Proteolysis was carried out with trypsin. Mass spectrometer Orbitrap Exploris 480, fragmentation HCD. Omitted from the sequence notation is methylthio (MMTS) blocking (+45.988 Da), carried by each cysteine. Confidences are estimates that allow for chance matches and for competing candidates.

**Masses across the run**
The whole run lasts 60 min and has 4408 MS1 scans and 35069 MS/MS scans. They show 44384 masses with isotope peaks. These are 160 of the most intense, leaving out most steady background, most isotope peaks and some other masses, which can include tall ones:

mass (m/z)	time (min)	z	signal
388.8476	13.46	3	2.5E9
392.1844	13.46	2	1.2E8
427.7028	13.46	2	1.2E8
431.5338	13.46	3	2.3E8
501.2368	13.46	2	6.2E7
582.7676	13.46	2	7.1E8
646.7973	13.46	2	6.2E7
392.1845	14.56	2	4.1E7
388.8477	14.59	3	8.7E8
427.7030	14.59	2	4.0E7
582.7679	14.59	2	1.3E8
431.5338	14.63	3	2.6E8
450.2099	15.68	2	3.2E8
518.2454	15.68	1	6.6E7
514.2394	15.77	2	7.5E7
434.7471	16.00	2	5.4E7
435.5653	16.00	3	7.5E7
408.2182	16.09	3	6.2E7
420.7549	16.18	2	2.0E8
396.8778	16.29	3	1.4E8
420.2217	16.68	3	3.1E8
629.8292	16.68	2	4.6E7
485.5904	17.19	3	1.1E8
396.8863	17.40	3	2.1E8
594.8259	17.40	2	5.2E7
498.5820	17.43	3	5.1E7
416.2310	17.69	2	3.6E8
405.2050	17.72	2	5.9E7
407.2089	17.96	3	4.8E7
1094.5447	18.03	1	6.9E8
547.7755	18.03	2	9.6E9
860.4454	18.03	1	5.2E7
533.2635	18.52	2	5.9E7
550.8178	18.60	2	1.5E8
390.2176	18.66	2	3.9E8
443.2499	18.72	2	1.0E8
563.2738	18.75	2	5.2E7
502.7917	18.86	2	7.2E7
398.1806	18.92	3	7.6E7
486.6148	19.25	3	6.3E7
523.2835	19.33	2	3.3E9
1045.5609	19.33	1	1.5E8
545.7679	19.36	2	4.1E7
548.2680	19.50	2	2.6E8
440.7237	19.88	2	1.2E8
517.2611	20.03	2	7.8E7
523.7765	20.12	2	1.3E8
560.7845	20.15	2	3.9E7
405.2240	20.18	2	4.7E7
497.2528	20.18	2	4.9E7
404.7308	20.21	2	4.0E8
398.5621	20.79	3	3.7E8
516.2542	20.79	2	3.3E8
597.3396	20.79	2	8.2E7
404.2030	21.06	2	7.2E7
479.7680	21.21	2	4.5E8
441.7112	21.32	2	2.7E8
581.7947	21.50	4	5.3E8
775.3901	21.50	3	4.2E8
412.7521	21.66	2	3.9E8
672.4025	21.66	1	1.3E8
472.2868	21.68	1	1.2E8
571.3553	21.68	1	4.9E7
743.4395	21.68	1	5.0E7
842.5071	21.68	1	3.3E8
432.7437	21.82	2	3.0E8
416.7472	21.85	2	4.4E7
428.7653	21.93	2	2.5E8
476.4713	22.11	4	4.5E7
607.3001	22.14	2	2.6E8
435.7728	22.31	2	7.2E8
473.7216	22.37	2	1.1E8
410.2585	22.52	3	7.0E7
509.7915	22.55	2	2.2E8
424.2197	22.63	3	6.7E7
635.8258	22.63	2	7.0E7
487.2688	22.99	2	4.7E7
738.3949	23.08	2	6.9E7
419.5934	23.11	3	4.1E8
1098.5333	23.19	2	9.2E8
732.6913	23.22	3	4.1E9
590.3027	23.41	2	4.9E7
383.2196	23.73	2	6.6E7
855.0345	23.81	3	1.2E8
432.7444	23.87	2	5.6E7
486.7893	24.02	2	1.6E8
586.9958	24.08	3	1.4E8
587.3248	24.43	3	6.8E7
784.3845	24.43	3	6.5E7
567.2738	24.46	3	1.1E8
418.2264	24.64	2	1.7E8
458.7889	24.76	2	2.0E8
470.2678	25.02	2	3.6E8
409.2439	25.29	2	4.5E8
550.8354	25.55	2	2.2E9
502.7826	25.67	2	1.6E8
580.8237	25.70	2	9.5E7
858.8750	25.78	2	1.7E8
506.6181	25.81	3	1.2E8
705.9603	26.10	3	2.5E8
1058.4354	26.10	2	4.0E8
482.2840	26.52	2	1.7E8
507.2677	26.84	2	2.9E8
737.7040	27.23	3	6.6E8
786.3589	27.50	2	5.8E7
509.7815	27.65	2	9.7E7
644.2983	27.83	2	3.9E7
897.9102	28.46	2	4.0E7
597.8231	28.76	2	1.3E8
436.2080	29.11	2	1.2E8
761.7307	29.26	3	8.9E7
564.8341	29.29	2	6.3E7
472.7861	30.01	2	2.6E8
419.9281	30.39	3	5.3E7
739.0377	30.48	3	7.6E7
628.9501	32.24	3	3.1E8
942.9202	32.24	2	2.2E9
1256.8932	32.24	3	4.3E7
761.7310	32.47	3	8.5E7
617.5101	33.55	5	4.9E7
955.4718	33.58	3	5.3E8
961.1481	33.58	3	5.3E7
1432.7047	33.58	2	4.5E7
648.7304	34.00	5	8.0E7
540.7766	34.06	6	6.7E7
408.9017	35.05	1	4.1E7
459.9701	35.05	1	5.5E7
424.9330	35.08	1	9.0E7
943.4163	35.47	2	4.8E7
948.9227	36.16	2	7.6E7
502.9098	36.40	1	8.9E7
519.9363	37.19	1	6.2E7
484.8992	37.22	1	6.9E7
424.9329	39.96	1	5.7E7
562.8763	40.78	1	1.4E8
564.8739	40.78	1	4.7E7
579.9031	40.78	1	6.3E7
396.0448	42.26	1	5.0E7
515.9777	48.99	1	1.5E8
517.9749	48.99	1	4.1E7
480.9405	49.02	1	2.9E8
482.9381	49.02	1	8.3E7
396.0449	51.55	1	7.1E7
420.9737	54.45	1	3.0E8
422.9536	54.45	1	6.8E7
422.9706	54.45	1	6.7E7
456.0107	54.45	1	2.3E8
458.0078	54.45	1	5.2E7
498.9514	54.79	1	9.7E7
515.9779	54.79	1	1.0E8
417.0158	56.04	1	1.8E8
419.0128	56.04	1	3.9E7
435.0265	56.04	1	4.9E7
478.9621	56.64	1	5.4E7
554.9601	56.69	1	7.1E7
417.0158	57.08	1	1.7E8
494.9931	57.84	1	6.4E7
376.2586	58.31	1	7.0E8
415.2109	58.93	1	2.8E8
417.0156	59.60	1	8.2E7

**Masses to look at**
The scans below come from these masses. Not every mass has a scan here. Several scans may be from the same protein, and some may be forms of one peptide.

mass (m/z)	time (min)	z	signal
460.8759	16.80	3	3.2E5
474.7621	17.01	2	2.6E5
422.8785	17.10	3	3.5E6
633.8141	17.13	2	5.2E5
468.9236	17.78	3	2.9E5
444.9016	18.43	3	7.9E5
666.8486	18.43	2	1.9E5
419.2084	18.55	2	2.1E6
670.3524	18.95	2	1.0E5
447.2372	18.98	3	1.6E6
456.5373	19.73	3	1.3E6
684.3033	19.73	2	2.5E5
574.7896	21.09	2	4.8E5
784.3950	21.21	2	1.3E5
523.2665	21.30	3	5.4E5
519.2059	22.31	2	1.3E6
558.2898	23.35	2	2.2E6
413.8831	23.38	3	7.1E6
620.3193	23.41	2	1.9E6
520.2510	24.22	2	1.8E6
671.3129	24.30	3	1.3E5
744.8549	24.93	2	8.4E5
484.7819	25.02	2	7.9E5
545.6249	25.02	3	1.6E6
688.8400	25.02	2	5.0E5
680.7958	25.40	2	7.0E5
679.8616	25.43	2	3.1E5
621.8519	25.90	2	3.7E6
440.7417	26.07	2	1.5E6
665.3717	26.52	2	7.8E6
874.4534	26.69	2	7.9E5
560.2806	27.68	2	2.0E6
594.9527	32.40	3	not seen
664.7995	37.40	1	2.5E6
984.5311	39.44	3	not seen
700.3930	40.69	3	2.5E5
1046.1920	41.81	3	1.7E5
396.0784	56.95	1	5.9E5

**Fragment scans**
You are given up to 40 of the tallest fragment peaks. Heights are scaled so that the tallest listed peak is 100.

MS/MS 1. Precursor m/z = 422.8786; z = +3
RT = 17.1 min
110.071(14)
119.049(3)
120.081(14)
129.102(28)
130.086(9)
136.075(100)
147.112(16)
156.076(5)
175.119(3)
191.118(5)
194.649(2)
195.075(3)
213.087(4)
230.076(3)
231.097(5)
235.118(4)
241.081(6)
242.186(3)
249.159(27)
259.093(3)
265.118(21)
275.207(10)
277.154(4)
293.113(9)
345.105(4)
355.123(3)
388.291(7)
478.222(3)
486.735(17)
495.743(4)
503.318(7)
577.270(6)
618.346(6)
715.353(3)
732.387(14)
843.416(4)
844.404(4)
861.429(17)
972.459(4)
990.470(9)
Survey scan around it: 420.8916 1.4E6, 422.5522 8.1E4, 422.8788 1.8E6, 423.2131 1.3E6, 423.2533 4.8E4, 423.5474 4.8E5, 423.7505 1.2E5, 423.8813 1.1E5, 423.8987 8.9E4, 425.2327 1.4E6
Peptide: LYEENDDLKK (99%)
Annotated peaks:
136.075,Imm-Y
129.102,y1-H2O
249.159,a2
265.118,YE-CO internal
861.429,y7
486.735,y8-H2O(2+)
147.112,y1
732.387,y6
275.207,y2
130.086,y1-NH3
293.113,YE internal
990.470,y8
388.291,y3
503.318,y4
577.270,y9(2+)
618.346,y5
241.081,EE-H2O internal
231.097,EE-CO internal
277.154,b2
345.105,NDD internal
844.404,y7-NH3
495.743,y8(2+)
843.416,y7-H2O
972.459,y8-H2O
242.186,LK internal
230.076,ND internal
259.093,EE internal
194.649,y3(2+)

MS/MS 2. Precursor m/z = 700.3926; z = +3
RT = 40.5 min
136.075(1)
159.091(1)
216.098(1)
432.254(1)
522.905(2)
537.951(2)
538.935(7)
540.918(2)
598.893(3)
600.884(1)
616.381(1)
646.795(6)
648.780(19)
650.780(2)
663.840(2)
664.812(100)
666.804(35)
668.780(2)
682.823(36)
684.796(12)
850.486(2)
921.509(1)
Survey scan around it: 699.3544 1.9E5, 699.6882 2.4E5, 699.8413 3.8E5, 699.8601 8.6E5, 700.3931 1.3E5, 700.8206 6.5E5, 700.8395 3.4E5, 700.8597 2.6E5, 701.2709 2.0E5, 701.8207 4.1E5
Peptide: TNWLASPPLVVAYALAGTVR (90%)
Annotated peaks:
850.486,y8
616.381,y6
136.075,Imm-Y
216.098,b2
921.509,y9
432.254,y4
159.091,Imm-W

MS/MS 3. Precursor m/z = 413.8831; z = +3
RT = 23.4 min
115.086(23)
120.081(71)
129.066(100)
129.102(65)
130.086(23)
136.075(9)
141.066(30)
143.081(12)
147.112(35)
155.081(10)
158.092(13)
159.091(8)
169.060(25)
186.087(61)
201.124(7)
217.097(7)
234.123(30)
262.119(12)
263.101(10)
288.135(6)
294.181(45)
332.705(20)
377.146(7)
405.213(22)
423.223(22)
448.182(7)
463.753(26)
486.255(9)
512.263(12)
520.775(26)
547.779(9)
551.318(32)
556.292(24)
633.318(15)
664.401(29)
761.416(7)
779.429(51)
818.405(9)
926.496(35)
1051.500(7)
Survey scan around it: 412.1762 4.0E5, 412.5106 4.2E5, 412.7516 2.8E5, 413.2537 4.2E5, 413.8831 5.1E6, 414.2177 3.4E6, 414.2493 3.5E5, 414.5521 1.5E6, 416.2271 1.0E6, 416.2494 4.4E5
Peptide: GAANFDIKEFK (99%)
Annotated peaks:
129.066,b2
120.081,Imm-F
129.102,y1-H2O
186.087,AN internal
779.429,y6
294.181,y2
147.112,y1
926.496,y7
551.318,y4
234.123,NF-CO internal
664.401,y5
463.753,y7(2+)
520.775,y8(2+)
556.292,y9(2+)
115.086,AA-CO internal
130.086,y1-NH3
405.213,y3-H2O
423.223,y3
332.705,y5(2+)
158.092,AN-CO internal
262.119,NF internal
512.263,y8-NH3(2+)
143.081,AA internal
263.101,FD internal
486.255,DIKE internal
547.779,y9-NH3(2+)
448.182,ANFD internal
377.146,NFD internal
761.416,y6-H2O

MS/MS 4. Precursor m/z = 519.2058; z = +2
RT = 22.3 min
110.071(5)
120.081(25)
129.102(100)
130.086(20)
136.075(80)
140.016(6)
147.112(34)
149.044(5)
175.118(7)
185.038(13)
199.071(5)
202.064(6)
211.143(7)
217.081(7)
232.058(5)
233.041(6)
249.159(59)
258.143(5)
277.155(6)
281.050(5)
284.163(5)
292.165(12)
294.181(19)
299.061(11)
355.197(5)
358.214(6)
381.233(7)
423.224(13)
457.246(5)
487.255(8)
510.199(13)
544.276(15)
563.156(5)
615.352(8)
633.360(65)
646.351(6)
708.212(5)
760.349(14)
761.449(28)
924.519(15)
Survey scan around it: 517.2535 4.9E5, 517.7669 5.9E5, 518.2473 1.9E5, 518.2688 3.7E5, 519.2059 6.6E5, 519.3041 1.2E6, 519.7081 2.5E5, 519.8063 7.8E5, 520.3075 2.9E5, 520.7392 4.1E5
Peptide: QCSESYFK (99%)
Annotated peaks:
129.102,y1-H2O
136.075,Imm-Y
147.112,y1
120.081,Imm-F
130.086,y1-NH3
294.181,y2
544.276,y4
760.349,y6
510.199,parent-H2O(2+)
277.155,y2-NH3
563.156,b5-H2O
457.246,y3

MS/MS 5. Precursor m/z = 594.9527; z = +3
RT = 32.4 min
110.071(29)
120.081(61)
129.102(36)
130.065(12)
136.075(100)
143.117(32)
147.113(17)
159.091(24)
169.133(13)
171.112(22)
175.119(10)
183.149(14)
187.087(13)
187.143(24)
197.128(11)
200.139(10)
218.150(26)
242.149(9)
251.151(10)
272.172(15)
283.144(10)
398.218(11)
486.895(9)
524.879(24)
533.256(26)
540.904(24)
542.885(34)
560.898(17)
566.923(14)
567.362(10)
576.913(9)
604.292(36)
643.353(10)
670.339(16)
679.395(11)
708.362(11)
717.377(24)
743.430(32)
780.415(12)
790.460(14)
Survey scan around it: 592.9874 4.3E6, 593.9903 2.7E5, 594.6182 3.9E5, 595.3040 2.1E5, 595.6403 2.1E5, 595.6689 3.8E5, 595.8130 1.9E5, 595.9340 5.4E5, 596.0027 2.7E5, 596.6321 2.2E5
Peptide: AVAFMMDDALLAGEEAK selected as M+1 (90%)
Annotated peaks:
120.081,Imm-F
129.102,y1-H2O
604.292,y6
143.117,a2
533.256,y5
218.150,y2
717.377,y7
171.112,b2
147.113,y1
200.139,y2-H2O
242.149,b3

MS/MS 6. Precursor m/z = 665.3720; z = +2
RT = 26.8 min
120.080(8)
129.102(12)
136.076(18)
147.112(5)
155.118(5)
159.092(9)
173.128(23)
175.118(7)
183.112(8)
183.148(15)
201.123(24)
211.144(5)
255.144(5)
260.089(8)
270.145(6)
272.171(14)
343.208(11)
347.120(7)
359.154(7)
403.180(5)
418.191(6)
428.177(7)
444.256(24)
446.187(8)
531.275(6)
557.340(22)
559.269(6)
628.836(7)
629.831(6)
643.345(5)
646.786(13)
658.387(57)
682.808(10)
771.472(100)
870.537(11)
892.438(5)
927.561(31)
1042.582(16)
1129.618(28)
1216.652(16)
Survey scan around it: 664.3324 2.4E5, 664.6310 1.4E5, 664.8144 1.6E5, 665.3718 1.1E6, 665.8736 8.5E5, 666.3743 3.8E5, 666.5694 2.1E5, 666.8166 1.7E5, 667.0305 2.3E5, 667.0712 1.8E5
Peptide: LSSDGVLTITAPR (99%)
Annotated peaks:
771.472,y7
658.387,y6
927.561,y9
1129.618,y11
201.123,b2
444.256,y4
173.128,a2
557.340,y5
1216.652,y12
1042.582,y10
272.171,y2
870.537,y8
343.208,y3
260.089,SDG internal
183.112,b2-H2O
175.118,y1
347.120,SSDG internal
359.154,SDGV internal
559.269,b6
531.275,a6
270.145,b3-H2O
255.144,y2-NH3
403.180,b4

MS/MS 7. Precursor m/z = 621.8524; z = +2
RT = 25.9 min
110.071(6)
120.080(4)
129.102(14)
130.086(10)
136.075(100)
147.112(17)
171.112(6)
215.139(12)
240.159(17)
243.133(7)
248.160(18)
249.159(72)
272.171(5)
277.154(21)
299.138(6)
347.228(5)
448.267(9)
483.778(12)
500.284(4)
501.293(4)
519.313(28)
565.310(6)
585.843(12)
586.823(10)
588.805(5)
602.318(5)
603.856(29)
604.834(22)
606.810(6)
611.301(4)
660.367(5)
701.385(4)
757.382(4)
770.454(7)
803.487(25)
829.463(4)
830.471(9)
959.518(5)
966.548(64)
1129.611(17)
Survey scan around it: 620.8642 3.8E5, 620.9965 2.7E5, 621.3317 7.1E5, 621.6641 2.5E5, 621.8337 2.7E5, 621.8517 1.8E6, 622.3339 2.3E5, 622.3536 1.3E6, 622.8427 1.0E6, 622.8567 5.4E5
Peptide: VAIEGILQSQGK (80%)
Annotated peaks:
147.112,y1
129.102,y1-H2O
130.086,y1-NH3
830.471,y8
171.112,b2
959.518,y9
660.367,y6

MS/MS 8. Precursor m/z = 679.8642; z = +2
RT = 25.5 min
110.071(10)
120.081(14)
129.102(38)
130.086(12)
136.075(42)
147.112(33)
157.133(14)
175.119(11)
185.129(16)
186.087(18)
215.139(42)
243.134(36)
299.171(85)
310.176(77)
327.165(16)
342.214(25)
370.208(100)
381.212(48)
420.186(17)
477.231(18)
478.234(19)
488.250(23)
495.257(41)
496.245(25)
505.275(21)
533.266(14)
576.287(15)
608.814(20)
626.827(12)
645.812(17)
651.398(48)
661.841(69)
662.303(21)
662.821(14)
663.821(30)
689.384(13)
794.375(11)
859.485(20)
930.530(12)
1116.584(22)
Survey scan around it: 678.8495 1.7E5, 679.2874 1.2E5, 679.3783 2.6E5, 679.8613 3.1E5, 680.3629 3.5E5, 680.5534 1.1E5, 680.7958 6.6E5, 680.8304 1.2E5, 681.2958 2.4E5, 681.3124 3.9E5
Peptide: LEADAGLIVGSDAK (99%)
Annotated peaks:
215.139,a2
129.102,y1-H2O
243.134,b2
147.112,y1
1116.584,y12
859.485,y9
477.231,y5
576.287,y6
689.384,y7
930.530,y10
130.086,y1-NH3

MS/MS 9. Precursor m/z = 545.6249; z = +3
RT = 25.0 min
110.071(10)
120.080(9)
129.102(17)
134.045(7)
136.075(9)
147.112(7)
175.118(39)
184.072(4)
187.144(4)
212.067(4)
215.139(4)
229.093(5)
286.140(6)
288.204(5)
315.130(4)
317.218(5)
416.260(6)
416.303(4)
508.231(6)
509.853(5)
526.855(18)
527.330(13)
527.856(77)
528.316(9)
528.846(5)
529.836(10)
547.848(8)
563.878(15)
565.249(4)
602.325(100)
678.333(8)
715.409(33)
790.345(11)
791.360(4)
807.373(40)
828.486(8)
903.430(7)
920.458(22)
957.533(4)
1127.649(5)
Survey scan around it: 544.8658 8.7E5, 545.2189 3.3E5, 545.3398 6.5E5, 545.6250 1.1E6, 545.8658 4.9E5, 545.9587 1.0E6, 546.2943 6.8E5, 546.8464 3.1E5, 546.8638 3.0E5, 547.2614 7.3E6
Peptide: unassigned

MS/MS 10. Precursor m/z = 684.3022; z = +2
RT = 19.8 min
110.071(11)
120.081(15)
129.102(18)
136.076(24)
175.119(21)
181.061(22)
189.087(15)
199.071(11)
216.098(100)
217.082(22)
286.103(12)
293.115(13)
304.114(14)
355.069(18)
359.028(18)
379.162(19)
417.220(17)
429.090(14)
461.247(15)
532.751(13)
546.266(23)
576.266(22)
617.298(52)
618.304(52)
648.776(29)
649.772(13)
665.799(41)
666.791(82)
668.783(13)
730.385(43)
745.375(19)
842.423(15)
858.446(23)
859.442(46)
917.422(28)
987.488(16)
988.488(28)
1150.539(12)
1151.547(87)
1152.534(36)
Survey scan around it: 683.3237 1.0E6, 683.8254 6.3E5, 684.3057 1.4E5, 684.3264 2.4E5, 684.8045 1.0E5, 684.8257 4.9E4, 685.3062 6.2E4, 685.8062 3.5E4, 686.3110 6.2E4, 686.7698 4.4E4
Peptide: SESFGDHFSQAR (99%)
Annotated peaks:
917.422,y8
576.266,y10(2+)
217.082,b2
175.119,y1
745.375,y6
461.247,y4
120.081,Imm-F
189.087,a2
304.114,b3
532.751,y9(2+)
286.103,b3-H2O
110.071,Imm-H
199.071,b2-H2O

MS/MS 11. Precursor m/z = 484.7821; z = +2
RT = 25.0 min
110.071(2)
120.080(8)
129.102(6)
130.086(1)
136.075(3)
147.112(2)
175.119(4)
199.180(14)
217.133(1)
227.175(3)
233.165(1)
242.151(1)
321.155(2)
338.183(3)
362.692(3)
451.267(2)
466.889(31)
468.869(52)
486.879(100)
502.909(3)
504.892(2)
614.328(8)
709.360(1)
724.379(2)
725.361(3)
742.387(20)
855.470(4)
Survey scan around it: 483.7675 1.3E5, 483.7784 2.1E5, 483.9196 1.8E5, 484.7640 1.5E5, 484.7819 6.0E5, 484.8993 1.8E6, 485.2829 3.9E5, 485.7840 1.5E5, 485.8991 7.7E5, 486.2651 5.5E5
Peptide: IIQYLYR (99%)
Annotated peaks:
742.387,y5
199.180,a2
614.328,y4
855.470,y6
175.119,y1
136.075,Imm-Y
725.361,y5-NH3
227.175,b2
338.183,y2
451.267,y3
321.155,y2-NH3

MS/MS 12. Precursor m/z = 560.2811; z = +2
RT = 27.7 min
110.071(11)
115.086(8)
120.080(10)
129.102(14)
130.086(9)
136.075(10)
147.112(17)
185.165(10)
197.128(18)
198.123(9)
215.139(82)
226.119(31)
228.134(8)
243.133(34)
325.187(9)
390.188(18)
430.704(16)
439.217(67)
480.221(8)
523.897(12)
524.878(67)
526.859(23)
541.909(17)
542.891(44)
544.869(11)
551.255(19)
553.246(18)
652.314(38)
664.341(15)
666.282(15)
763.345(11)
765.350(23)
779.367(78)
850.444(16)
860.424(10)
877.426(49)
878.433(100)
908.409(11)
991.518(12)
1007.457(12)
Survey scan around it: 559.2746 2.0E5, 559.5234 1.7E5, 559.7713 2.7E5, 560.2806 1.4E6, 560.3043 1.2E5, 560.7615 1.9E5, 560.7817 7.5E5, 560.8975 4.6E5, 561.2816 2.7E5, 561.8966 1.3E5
Peptide: EIPQVCGSLK (90%)
Annotated peaks:
215.139,a2
439.217,y8(2+)
877.426,y8
652.314,y6
243.133,b2
553.246,y5
147.112,y1
430.704,y8-NH3(2+)
129.102,y1-H2O
763.345,y7-NH3
325.187,PQV internal
130.086,y1-NH3

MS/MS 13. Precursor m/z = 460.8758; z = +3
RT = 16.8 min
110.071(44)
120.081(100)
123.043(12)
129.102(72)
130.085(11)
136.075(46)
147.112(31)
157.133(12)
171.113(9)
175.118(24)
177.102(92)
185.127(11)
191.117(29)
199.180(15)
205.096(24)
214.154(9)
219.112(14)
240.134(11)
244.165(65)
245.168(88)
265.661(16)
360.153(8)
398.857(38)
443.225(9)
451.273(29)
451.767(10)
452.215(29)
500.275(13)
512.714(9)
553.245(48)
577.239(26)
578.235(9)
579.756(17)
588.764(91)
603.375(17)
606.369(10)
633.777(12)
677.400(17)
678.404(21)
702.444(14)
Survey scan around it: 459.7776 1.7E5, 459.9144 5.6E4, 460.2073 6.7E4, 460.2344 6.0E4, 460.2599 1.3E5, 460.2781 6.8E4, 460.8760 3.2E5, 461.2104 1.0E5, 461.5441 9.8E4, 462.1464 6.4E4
Peptide: GFASDEEDAQRR (85%)
Annotated peaks:
120.081,Imm-F
177.102,a2
588.764,y10(2+)
553.245,y9(2+)
452.215,y7(2+)
205.096,b2
175.118,y1
579.756,y10-H2O(2+)
265.661,y4(2+)

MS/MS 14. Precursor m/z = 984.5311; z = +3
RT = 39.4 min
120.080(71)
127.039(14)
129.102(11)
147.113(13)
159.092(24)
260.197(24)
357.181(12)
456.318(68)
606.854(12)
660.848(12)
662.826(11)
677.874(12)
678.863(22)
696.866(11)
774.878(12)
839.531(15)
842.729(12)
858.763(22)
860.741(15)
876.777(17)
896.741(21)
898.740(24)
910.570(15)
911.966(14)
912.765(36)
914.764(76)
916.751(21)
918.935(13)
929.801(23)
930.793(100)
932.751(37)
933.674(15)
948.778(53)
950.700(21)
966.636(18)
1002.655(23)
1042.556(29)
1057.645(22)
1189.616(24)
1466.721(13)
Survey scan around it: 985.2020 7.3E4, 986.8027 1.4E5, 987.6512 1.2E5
Peptide: RAGLTISDIDFFELNEAFAAQALPVLK selected as M+2 (90%)
Annotated peaks:
120.080,Imm-F
456.318,y4
1042.556,b10
260.197,y2
1189.616,b11
1057.645,y10
910.570,y9
839.531,y8
147.113,y1
677.874,y13-NH3(2+)
129.102,y1-H2O

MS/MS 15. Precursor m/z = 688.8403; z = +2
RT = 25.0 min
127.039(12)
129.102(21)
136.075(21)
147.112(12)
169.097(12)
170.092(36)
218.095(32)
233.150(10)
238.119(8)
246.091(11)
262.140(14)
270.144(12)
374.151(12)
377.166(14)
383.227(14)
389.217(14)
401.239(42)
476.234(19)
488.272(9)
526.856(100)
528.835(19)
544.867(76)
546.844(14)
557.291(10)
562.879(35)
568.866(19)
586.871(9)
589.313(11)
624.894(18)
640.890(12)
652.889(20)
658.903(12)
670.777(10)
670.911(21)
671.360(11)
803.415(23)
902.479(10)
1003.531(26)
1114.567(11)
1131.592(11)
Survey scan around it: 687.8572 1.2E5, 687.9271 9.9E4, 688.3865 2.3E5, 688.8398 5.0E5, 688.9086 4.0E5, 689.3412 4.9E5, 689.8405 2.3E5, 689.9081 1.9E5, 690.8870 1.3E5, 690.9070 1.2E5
Peptide: NMQTVDVIVDDK (99%)
Annotated peaks:
218.095,a2
1003.531,y9
803.415,y7
129.102,y1-H2O
476.234,y4
377.166,y3
262.140,y2
147.112,y1
374.151,b3
1114.567,y10-NH3
246.091,b2
589.313,y5
671.360,y6-NH3
1131.592,y10
902.479,y8
557.291,y10-H2O(2+)

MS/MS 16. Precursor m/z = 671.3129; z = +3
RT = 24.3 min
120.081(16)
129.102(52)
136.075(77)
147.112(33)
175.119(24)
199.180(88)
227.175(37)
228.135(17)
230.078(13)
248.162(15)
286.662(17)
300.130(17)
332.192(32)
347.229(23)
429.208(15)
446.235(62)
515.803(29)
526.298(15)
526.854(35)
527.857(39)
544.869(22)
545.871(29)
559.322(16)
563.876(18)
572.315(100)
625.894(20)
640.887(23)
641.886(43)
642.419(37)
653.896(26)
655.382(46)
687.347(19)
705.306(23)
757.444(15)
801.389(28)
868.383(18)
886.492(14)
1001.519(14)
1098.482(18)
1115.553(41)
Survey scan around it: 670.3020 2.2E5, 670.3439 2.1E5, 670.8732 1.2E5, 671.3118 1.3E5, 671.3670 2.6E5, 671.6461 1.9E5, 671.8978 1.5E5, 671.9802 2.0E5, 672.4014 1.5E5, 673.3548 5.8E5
Peptide: KEICNAYTELNDPATQR (90%)
Annotated peaks:
572.315,y5
136.075,Imm-Y
801.389,y7
175.119,y1
705.306,b6
687.347,y6
868.383,b7
286.662,y5(2+)

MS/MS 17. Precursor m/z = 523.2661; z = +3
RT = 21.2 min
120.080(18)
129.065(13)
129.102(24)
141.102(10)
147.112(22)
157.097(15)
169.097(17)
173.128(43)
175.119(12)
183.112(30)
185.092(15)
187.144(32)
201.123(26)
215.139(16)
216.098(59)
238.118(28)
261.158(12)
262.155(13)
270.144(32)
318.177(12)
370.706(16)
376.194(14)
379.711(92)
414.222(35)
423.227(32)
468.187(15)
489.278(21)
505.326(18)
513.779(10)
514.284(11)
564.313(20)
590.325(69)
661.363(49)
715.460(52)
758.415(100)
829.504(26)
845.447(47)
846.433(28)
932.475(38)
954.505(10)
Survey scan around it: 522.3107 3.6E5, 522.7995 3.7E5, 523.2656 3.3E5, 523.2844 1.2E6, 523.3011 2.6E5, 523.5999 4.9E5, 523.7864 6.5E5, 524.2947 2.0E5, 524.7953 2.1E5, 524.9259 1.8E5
Peptide: TNHDPPQTLFVNGK (90%)
Annotated peaks:
216.098,b2
129.102,y1-H2O
147.112,y1
564.313,y5
120.080,Imm-F
468.187,b4
318.177,y3
Another precursor seems to contribute: LSSPATLNSR, charge 2, m/z 523.29; its peaks: y1 175.119, b2 201.123, y3 376.194, y4 489.278, y5 590.325, y6 661.363, y7 758.415, y8 845.447, y9 932.475

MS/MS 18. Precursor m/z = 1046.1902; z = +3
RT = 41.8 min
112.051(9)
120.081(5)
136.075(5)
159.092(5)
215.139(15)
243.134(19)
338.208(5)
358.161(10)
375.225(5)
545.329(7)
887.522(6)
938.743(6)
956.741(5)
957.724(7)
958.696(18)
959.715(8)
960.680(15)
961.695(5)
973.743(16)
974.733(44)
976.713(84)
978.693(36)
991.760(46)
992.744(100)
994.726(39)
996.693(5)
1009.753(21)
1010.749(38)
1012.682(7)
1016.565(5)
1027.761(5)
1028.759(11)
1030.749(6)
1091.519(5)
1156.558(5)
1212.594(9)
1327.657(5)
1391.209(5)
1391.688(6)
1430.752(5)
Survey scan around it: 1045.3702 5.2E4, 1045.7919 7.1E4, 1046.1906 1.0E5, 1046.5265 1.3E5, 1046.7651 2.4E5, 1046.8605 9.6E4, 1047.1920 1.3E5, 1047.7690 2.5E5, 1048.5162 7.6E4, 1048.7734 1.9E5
Peptide: ELLEDILEDQEEHIDWLETQLGLIDK (90%)
Annotated peaks:
243.134,b2
215.139,a2
1212.594,y20(2+)
545.329,y5
887.522,y8
338.208,b3-H2O
1430.752,y12
159.092,Imm-W
1016.565,y9
375.225,y3

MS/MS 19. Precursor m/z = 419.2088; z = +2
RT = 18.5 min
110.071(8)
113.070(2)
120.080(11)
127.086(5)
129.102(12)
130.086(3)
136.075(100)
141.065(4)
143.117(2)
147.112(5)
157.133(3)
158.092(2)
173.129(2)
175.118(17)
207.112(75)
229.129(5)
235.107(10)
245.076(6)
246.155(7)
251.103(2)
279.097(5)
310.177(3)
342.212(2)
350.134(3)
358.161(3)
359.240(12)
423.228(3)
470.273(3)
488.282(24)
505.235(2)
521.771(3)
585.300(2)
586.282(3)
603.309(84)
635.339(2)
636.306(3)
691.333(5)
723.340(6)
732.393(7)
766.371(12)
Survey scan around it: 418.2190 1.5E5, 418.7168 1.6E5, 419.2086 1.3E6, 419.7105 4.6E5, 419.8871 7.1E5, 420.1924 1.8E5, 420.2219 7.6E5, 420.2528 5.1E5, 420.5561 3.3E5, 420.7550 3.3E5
Peptide: AYDEIAR (99%)
Annotated peaks:
136.075,Imm-Y
603.309,y5
207.112,a2
488.282,y4
175.118,y1
766.371,y6
359.240,y3
235.107,b2
246.155,y2
245.076,DE internal
279.097,YD internal
229.129,y2-NH3
586.282,y5-NH3
358.161,DEI internal
350.134,b3
470.273,y4-H2O
585.300,y5-H2O
251.103,YD-CO internal
158.092,y1-NH3
342.212,y3-NH3

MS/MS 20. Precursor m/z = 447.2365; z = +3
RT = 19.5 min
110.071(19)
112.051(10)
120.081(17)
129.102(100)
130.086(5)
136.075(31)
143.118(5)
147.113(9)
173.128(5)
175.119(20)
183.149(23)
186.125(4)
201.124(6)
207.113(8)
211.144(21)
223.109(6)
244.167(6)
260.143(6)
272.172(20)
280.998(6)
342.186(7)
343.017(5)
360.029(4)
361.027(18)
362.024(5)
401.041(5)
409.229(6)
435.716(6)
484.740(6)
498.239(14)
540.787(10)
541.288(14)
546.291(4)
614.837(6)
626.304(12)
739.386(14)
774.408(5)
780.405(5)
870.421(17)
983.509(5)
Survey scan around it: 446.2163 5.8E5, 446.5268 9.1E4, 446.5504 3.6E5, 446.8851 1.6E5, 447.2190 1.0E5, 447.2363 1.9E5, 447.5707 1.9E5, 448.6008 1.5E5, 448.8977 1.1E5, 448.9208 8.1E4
Peptide: MKPLMLQGHQ[+0.9840]R (95%)
Annotated peaks:
175.119,y1
110.071,Imm-H
870.421,y7
739.386,y6
498.239,y4
626.304,y5
540.787,y9(2+)
342.186,PLM internal
435.716,y7(2+)
260.143,b2
983.509,y8

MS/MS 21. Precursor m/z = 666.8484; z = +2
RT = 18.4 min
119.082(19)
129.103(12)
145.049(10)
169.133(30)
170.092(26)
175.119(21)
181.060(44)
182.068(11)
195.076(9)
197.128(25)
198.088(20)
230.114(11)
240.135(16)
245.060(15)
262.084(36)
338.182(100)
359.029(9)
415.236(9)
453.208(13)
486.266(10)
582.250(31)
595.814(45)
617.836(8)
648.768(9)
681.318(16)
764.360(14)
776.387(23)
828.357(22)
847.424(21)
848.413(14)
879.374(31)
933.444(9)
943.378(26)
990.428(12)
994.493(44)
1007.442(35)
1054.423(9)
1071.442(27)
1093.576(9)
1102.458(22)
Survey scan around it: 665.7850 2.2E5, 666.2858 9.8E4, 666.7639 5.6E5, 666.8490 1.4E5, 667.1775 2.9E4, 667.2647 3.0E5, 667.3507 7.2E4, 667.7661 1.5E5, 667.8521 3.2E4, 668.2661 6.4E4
Peptide: AAPVFAAGDRTEK (90%)
Annotated peaks:
595.814,y11(2+)
994.493,y9
776.387,y7
847.424,y8
240.135,b3
129.103,y1-H2O
486.266,b5
1093.576,y10

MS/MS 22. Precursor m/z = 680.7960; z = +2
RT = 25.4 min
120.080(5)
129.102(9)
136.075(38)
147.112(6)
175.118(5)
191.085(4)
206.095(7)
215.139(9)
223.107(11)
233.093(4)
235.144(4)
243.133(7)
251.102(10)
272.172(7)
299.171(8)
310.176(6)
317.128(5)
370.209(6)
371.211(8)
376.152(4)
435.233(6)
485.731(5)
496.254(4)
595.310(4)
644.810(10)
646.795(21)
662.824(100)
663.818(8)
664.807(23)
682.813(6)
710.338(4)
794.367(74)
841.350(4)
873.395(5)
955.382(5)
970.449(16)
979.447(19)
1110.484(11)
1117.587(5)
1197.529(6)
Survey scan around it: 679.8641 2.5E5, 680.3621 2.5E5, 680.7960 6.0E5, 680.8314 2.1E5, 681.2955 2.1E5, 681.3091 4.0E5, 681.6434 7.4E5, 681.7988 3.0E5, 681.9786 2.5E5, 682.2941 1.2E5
Peptide: YSMGQPMMYPR (99%)
Annotated peaks:
794.367,y6
136.075,Imm-Y
979.447,y8
223.107,a2
1110.484,y9
251.102,b2
272.172,y2
1197.529,y10
435.233,y3
175.118,y1
317.128,MGQ internal
233.093,b2-H2O

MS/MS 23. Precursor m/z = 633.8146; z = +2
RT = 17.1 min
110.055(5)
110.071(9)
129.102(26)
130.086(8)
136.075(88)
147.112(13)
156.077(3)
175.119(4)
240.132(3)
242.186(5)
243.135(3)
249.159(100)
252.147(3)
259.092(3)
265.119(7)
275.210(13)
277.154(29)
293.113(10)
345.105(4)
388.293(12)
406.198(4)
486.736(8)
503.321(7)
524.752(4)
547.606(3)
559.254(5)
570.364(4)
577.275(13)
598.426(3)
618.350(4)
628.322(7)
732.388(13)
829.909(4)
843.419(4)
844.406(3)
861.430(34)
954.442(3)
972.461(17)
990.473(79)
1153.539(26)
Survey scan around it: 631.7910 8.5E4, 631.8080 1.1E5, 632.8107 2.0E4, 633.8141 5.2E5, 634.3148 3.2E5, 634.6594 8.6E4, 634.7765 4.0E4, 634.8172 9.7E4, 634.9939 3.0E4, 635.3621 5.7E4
The same neutral mass as scan 1, at another charge and at about the same time. Recurring here: scan 1's y2, y3, y4, y5, y6, y7, y8 and y9(2+).
Peptide: LYEENDDLKK (99%)
Annotated peaks:
249.159,a2
136.075,Imm-Y
990.473,y8
861.430,y7
277.154,b2
1153.539,y9
129.102,y1-H2O
972.461,y8-H2O
732.388,y6
147.112,y1
577.275,y9(2+)
275.210,y2
388.293,y3
293.113,YE internal
486.736,y8-H2O(2+)
130.086,y1-NH3
265.119,YE-CO internal
503.321,y4
242.186,LK internal
345.105,NDD internal
843.419,y7-H2O
618.350,y5
406.198,b3
259.092,EE internal
844.406,y7-NH3

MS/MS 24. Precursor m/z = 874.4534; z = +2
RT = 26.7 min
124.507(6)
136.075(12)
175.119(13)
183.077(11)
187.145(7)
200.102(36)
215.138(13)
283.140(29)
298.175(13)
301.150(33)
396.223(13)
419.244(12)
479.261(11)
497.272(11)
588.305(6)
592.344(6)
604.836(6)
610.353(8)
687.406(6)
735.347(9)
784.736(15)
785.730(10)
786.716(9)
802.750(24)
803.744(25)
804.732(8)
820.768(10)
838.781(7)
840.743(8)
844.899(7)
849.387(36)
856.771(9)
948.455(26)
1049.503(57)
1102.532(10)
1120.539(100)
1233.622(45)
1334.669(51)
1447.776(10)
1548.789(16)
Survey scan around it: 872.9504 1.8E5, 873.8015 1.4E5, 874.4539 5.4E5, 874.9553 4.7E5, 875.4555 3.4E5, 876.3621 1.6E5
Peptide: AQTLTIATVNNSDMIR (99%)
Annotated peaks:
1120.539,y10
1049.503,y9
1334.669,y12
1233.622,y11
849.387,y7
200.102,b2
301.150,b3
283.140,b3-H2O
948.455,y8
1548.789,y14
215.138,TL internal
175.119,y1
396.223,b4-H2O
419.244,y3
497.272,b5-H2O
183.077,b2-NH3
1102.532,y10-H2O
735.347,y6
610.353,b6-H2O
187.145,TL-CO internal

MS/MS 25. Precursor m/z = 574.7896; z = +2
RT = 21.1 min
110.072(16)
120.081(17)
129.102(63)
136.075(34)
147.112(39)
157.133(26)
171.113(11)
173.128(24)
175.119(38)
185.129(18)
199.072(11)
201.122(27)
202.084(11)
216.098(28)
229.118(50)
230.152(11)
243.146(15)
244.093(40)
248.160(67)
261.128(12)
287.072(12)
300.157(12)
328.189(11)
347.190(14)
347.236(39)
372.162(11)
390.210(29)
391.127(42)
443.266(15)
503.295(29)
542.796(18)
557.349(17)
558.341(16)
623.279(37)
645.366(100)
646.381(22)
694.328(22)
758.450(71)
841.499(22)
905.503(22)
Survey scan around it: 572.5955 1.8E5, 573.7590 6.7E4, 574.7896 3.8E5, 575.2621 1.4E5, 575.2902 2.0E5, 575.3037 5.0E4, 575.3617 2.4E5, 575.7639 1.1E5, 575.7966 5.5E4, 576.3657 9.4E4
Peptide: NEM[+15.9949]IAAITNR (99%)
Annotated peaks:
645.366,y6
758.450,y7
391.127,b3
244.093,b2
175.119,y1
503.295,y4
390.210,y3
216.098,a2

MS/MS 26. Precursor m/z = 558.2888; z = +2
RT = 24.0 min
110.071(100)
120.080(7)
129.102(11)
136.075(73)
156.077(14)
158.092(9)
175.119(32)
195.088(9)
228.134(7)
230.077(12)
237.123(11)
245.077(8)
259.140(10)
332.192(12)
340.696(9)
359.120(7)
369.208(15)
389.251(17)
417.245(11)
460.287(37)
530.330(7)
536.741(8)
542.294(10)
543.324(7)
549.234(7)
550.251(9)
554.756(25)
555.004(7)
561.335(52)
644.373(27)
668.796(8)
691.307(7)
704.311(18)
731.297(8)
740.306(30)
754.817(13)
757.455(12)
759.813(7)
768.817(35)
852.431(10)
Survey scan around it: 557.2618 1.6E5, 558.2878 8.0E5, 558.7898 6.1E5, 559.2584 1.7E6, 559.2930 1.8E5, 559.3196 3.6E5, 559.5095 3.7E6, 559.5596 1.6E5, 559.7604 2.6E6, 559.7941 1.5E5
Peptide: GGDEINIIER (99%)
Annotated peaks:
175.119,y1
644.373,y5
230.077,b3
757.455,y6
417.245,y3
158.092,y1-NH3
530.330,y4
359.120,b4

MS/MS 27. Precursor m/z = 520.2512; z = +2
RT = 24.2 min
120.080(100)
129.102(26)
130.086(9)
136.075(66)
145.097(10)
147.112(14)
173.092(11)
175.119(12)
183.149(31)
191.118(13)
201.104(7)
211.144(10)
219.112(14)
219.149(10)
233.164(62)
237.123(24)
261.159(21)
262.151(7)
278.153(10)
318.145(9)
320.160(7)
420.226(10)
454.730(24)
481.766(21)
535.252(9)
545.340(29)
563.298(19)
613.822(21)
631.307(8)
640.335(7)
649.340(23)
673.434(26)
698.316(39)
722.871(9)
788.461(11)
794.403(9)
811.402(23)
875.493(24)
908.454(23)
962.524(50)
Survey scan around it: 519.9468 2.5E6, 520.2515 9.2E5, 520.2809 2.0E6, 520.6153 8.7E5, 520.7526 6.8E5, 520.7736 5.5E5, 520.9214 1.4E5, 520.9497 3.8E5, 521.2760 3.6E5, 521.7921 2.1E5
Peptide: MPIYDAAMK (99%)
Annotated peaks:
136.075,Imm-Y
698.316,y6
129.102,y1-H2O
454.730,y8(2+)
908.454,y8
811.402,y7
147.112,y1
420.226,y4
278.153,y2
535.252,y5
130.086,y1-NH3
631.307,PIYDAA internal
201.104,a2
Another precursor seems to contribute: IFATYSSDKGLISR, charge 3, m/z 519.95; its peaks: y1 175.119, b2 261.159, y2 262.151, y5 545.340, y6 673.434, y7 788.461, y8 875.493, y9 962.524

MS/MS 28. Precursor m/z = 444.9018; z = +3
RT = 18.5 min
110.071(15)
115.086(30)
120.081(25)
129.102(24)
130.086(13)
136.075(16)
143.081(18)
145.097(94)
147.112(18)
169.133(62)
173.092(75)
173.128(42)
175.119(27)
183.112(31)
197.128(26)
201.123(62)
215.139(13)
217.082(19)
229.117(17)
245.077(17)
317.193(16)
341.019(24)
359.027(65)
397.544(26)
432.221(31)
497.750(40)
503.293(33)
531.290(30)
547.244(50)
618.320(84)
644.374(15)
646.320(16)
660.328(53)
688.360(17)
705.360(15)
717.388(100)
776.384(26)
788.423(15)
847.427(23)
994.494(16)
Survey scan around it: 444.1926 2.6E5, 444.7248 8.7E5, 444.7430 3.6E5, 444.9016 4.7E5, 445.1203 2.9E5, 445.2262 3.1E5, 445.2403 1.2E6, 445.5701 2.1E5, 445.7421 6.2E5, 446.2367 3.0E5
The same neutral mass as scan 21, in a different charge state and at about the same time. Recurring here: that scan's y7, y8 and y9.
Peptide: AAPVFAAGDRTEK (99%)
Annotated peaks:
497.750,y9(2+)
115.086,a2
776.384,y7
397.544,y11(3+)
120.081,Imm-F
129.102,y1-H2O
847.427,y8
147.112,y1
143.081,b2
994.494,y9
705.360,y6
130.086,y1-NH3

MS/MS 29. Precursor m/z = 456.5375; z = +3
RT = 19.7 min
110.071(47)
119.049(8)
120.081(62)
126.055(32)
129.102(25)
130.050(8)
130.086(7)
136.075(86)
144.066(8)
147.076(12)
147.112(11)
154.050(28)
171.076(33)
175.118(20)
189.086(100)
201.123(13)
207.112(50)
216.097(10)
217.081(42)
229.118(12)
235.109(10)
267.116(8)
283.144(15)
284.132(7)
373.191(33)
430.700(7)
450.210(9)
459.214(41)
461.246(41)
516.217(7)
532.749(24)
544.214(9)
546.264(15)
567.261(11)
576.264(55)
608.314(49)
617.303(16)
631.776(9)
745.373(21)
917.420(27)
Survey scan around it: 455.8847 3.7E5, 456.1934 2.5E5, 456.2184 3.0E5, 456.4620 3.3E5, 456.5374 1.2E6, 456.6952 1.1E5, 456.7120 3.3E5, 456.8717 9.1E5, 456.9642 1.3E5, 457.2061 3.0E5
The same neutral mass as scan 10, in a different charge state and at about the same time. Recurring here: scan 10's b2, y1, y4, y6, y8, y9(2+) and y10(2+).
Peptide: SESFGDHFSQAR (99%)
Annotated peaks:
189.086,a2
120.081,Imm-F
576.264,y10(2+)
207.112,SF-CO internal
608.314,y5
110.071,Imm-H
217.081,b2
459.214,y8(2+)
461.246,y4
373.191,y6(2+)
917.420,y8
532.749,y9(2+)
745.373,y6
175.118,y1
567.261,y10-H2O(2+)
235.109,SF internal
216.097,SQ internal
631.776,y11-H2O(2+)
450.210,y8-H2O(2+)
430.700,y7(2+)

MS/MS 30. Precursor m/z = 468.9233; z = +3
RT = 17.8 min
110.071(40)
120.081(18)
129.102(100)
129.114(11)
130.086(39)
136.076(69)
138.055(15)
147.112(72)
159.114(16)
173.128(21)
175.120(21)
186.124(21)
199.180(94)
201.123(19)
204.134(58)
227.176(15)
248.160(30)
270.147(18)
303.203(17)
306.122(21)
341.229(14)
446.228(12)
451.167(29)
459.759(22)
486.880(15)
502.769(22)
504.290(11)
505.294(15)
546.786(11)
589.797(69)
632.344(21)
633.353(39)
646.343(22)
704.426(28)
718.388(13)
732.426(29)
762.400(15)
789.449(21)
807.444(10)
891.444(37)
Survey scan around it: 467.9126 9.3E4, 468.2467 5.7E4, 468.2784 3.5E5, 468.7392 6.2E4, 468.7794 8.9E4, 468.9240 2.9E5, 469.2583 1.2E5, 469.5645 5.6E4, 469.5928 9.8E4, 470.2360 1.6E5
Peptide: IISSIEQKEETK (95%)
Annotated peaks:
129.102,y1-H2O
199.180,a2
147.112,y1
589.797,y10(2+)
130.086,y1-NH3
891.444,y7
248.160,y2
502.769,y8(2+)
646.343,y11(2+)
762.400,y6
227.176,b2
446.228,y7(2+)

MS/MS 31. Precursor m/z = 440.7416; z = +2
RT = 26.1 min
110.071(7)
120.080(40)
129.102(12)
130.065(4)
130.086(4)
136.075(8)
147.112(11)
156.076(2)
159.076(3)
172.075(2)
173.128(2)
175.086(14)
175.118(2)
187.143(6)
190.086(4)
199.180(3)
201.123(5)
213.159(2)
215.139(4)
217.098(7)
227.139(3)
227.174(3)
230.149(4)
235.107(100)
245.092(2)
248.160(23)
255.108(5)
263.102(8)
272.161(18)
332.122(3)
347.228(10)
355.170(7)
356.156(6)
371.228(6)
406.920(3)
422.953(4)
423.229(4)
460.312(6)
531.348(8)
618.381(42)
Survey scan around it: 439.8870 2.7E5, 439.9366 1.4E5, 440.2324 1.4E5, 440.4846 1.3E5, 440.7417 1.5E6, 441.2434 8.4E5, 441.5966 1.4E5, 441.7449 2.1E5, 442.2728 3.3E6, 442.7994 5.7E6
Peptide: DFSALVTK (99%)
Annotated peaks:
235.107,a2
618.381,y6
120.080,Imm-F
248.160,y2
272.161,SAL internal
129.102,y1-H2O
147.112,y1
347.228,y3
263.102,b2
531.348,y5
460.312,y4
371.228,SALV internal
201.123,VT internal
130.086,y1-NH3
230.149,y2-H2O
332.122,b3-H2O
159.076,SA internal
245.092,b2-H2O
173.128,VT-CO internal
213.159,LV internal

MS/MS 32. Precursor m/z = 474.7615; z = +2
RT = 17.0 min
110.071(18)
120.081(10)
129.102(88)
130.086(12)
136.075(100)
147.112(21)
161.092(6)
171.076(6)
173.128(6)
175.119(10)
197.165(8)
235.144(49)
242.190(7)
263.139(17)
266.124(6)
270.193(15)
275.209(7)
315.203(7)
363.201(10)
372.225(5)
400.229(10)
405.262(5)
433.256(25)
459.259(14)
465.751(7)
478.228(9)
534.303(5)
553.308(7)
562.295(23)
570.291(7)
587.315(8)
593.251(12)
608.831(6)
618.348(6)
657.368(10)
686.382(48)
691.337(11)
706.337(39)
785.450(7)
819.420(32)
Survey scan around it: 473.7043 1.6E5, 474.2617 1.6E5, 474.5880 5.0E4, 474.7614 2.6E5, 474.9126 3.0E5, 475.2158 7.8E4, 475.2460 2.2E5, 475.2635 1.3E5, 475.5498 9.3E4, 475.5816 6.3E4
Peptide: YVVQSGPAK (99%)
Annotated peaks:
136.075,Imm-Y
129.102,y1-H2O
235.144,a2
686.382,y7
147.112,y1
263.139,b2
459.259,y5
130.086,y1-NH3
587.315,y6
785.450,y8
315.203,y3
570.291,y6-NH3
465.751,parent-H2O(2+)
372.225,y4
Another precursor seems to contribute: RLYEENDDLKK, charge 3, m/z 474.91; its peaks: b2 270.193, y2 275.209, b3 433.256, b4 562.295, y5 618.348, b5 691.337

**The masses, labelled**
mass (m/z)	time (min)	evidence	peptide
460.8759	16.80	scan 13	GFASDEEDAQRR
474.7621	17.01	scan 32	YVVQSGPAK
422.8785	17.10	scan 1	LYEENDDLKK
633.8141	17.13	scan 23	LYEENDDLKK
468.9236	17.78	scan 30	IISSIEQKEETK
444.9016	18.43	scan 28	AAPVFAAGDRTEK
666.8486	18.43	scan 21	AAPVFAAGDRTEK
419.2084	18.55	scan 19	AYDEIAR
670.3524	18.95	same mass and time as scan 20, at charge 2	MKPLMLQGHQ[+0.9840]R
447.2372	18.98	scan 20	MKPLMLQGHQ[+0.9840]R
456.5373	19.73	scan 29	SESFGDHFSQAR
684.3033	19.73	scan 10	SESFGDHFSQAR
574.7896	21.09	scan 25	NEM[+15.9949]IAAITNR
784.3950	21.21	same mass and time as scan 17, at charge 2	TNHDPPQTLFVNGK
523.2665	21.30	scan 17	TNHDPPQTLFVNGK
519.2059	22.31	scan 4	QCSESYFK
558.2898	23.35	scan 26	GGDEINIIER
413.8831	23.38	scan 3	GAANFDIKEFK
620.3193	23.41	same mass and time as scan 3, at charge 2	GAANFDIKEFK
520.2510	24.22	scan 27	MPIYDAAMK
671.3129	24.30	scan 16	KEICNAYTELNDPATQR
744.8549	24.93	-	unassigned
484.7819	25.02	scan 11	IIQYLYR
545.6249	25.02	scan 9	unassigned
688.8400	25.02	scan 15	NMQTVDVIVDDK
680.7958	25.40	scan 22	YSMGQPMMYPR
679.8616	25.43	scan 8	LEADAGLIVGSDAK
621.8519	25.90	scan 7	VAIEGILQSQGK (uncertain)
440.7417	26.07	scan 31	DFSALVTK
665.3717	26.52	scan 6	LSSDGVLTITAPR
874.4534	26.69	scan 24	AQTLTIATVNNSDMIR
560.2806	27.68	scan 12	EIPQVCGSLK
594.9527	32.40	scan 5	AVAFMMDDALLAGEEAK selected as M+1
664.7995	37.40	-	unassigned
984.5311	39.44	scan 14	RAGLTISDIDFFELNEAFAAQALPVLK selected as M+2
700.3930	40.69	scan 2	TNWLASPPLVVAYALAGTVR
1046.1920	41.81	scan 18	ELLEDILEDQEEHIDWLETQLGLIDK
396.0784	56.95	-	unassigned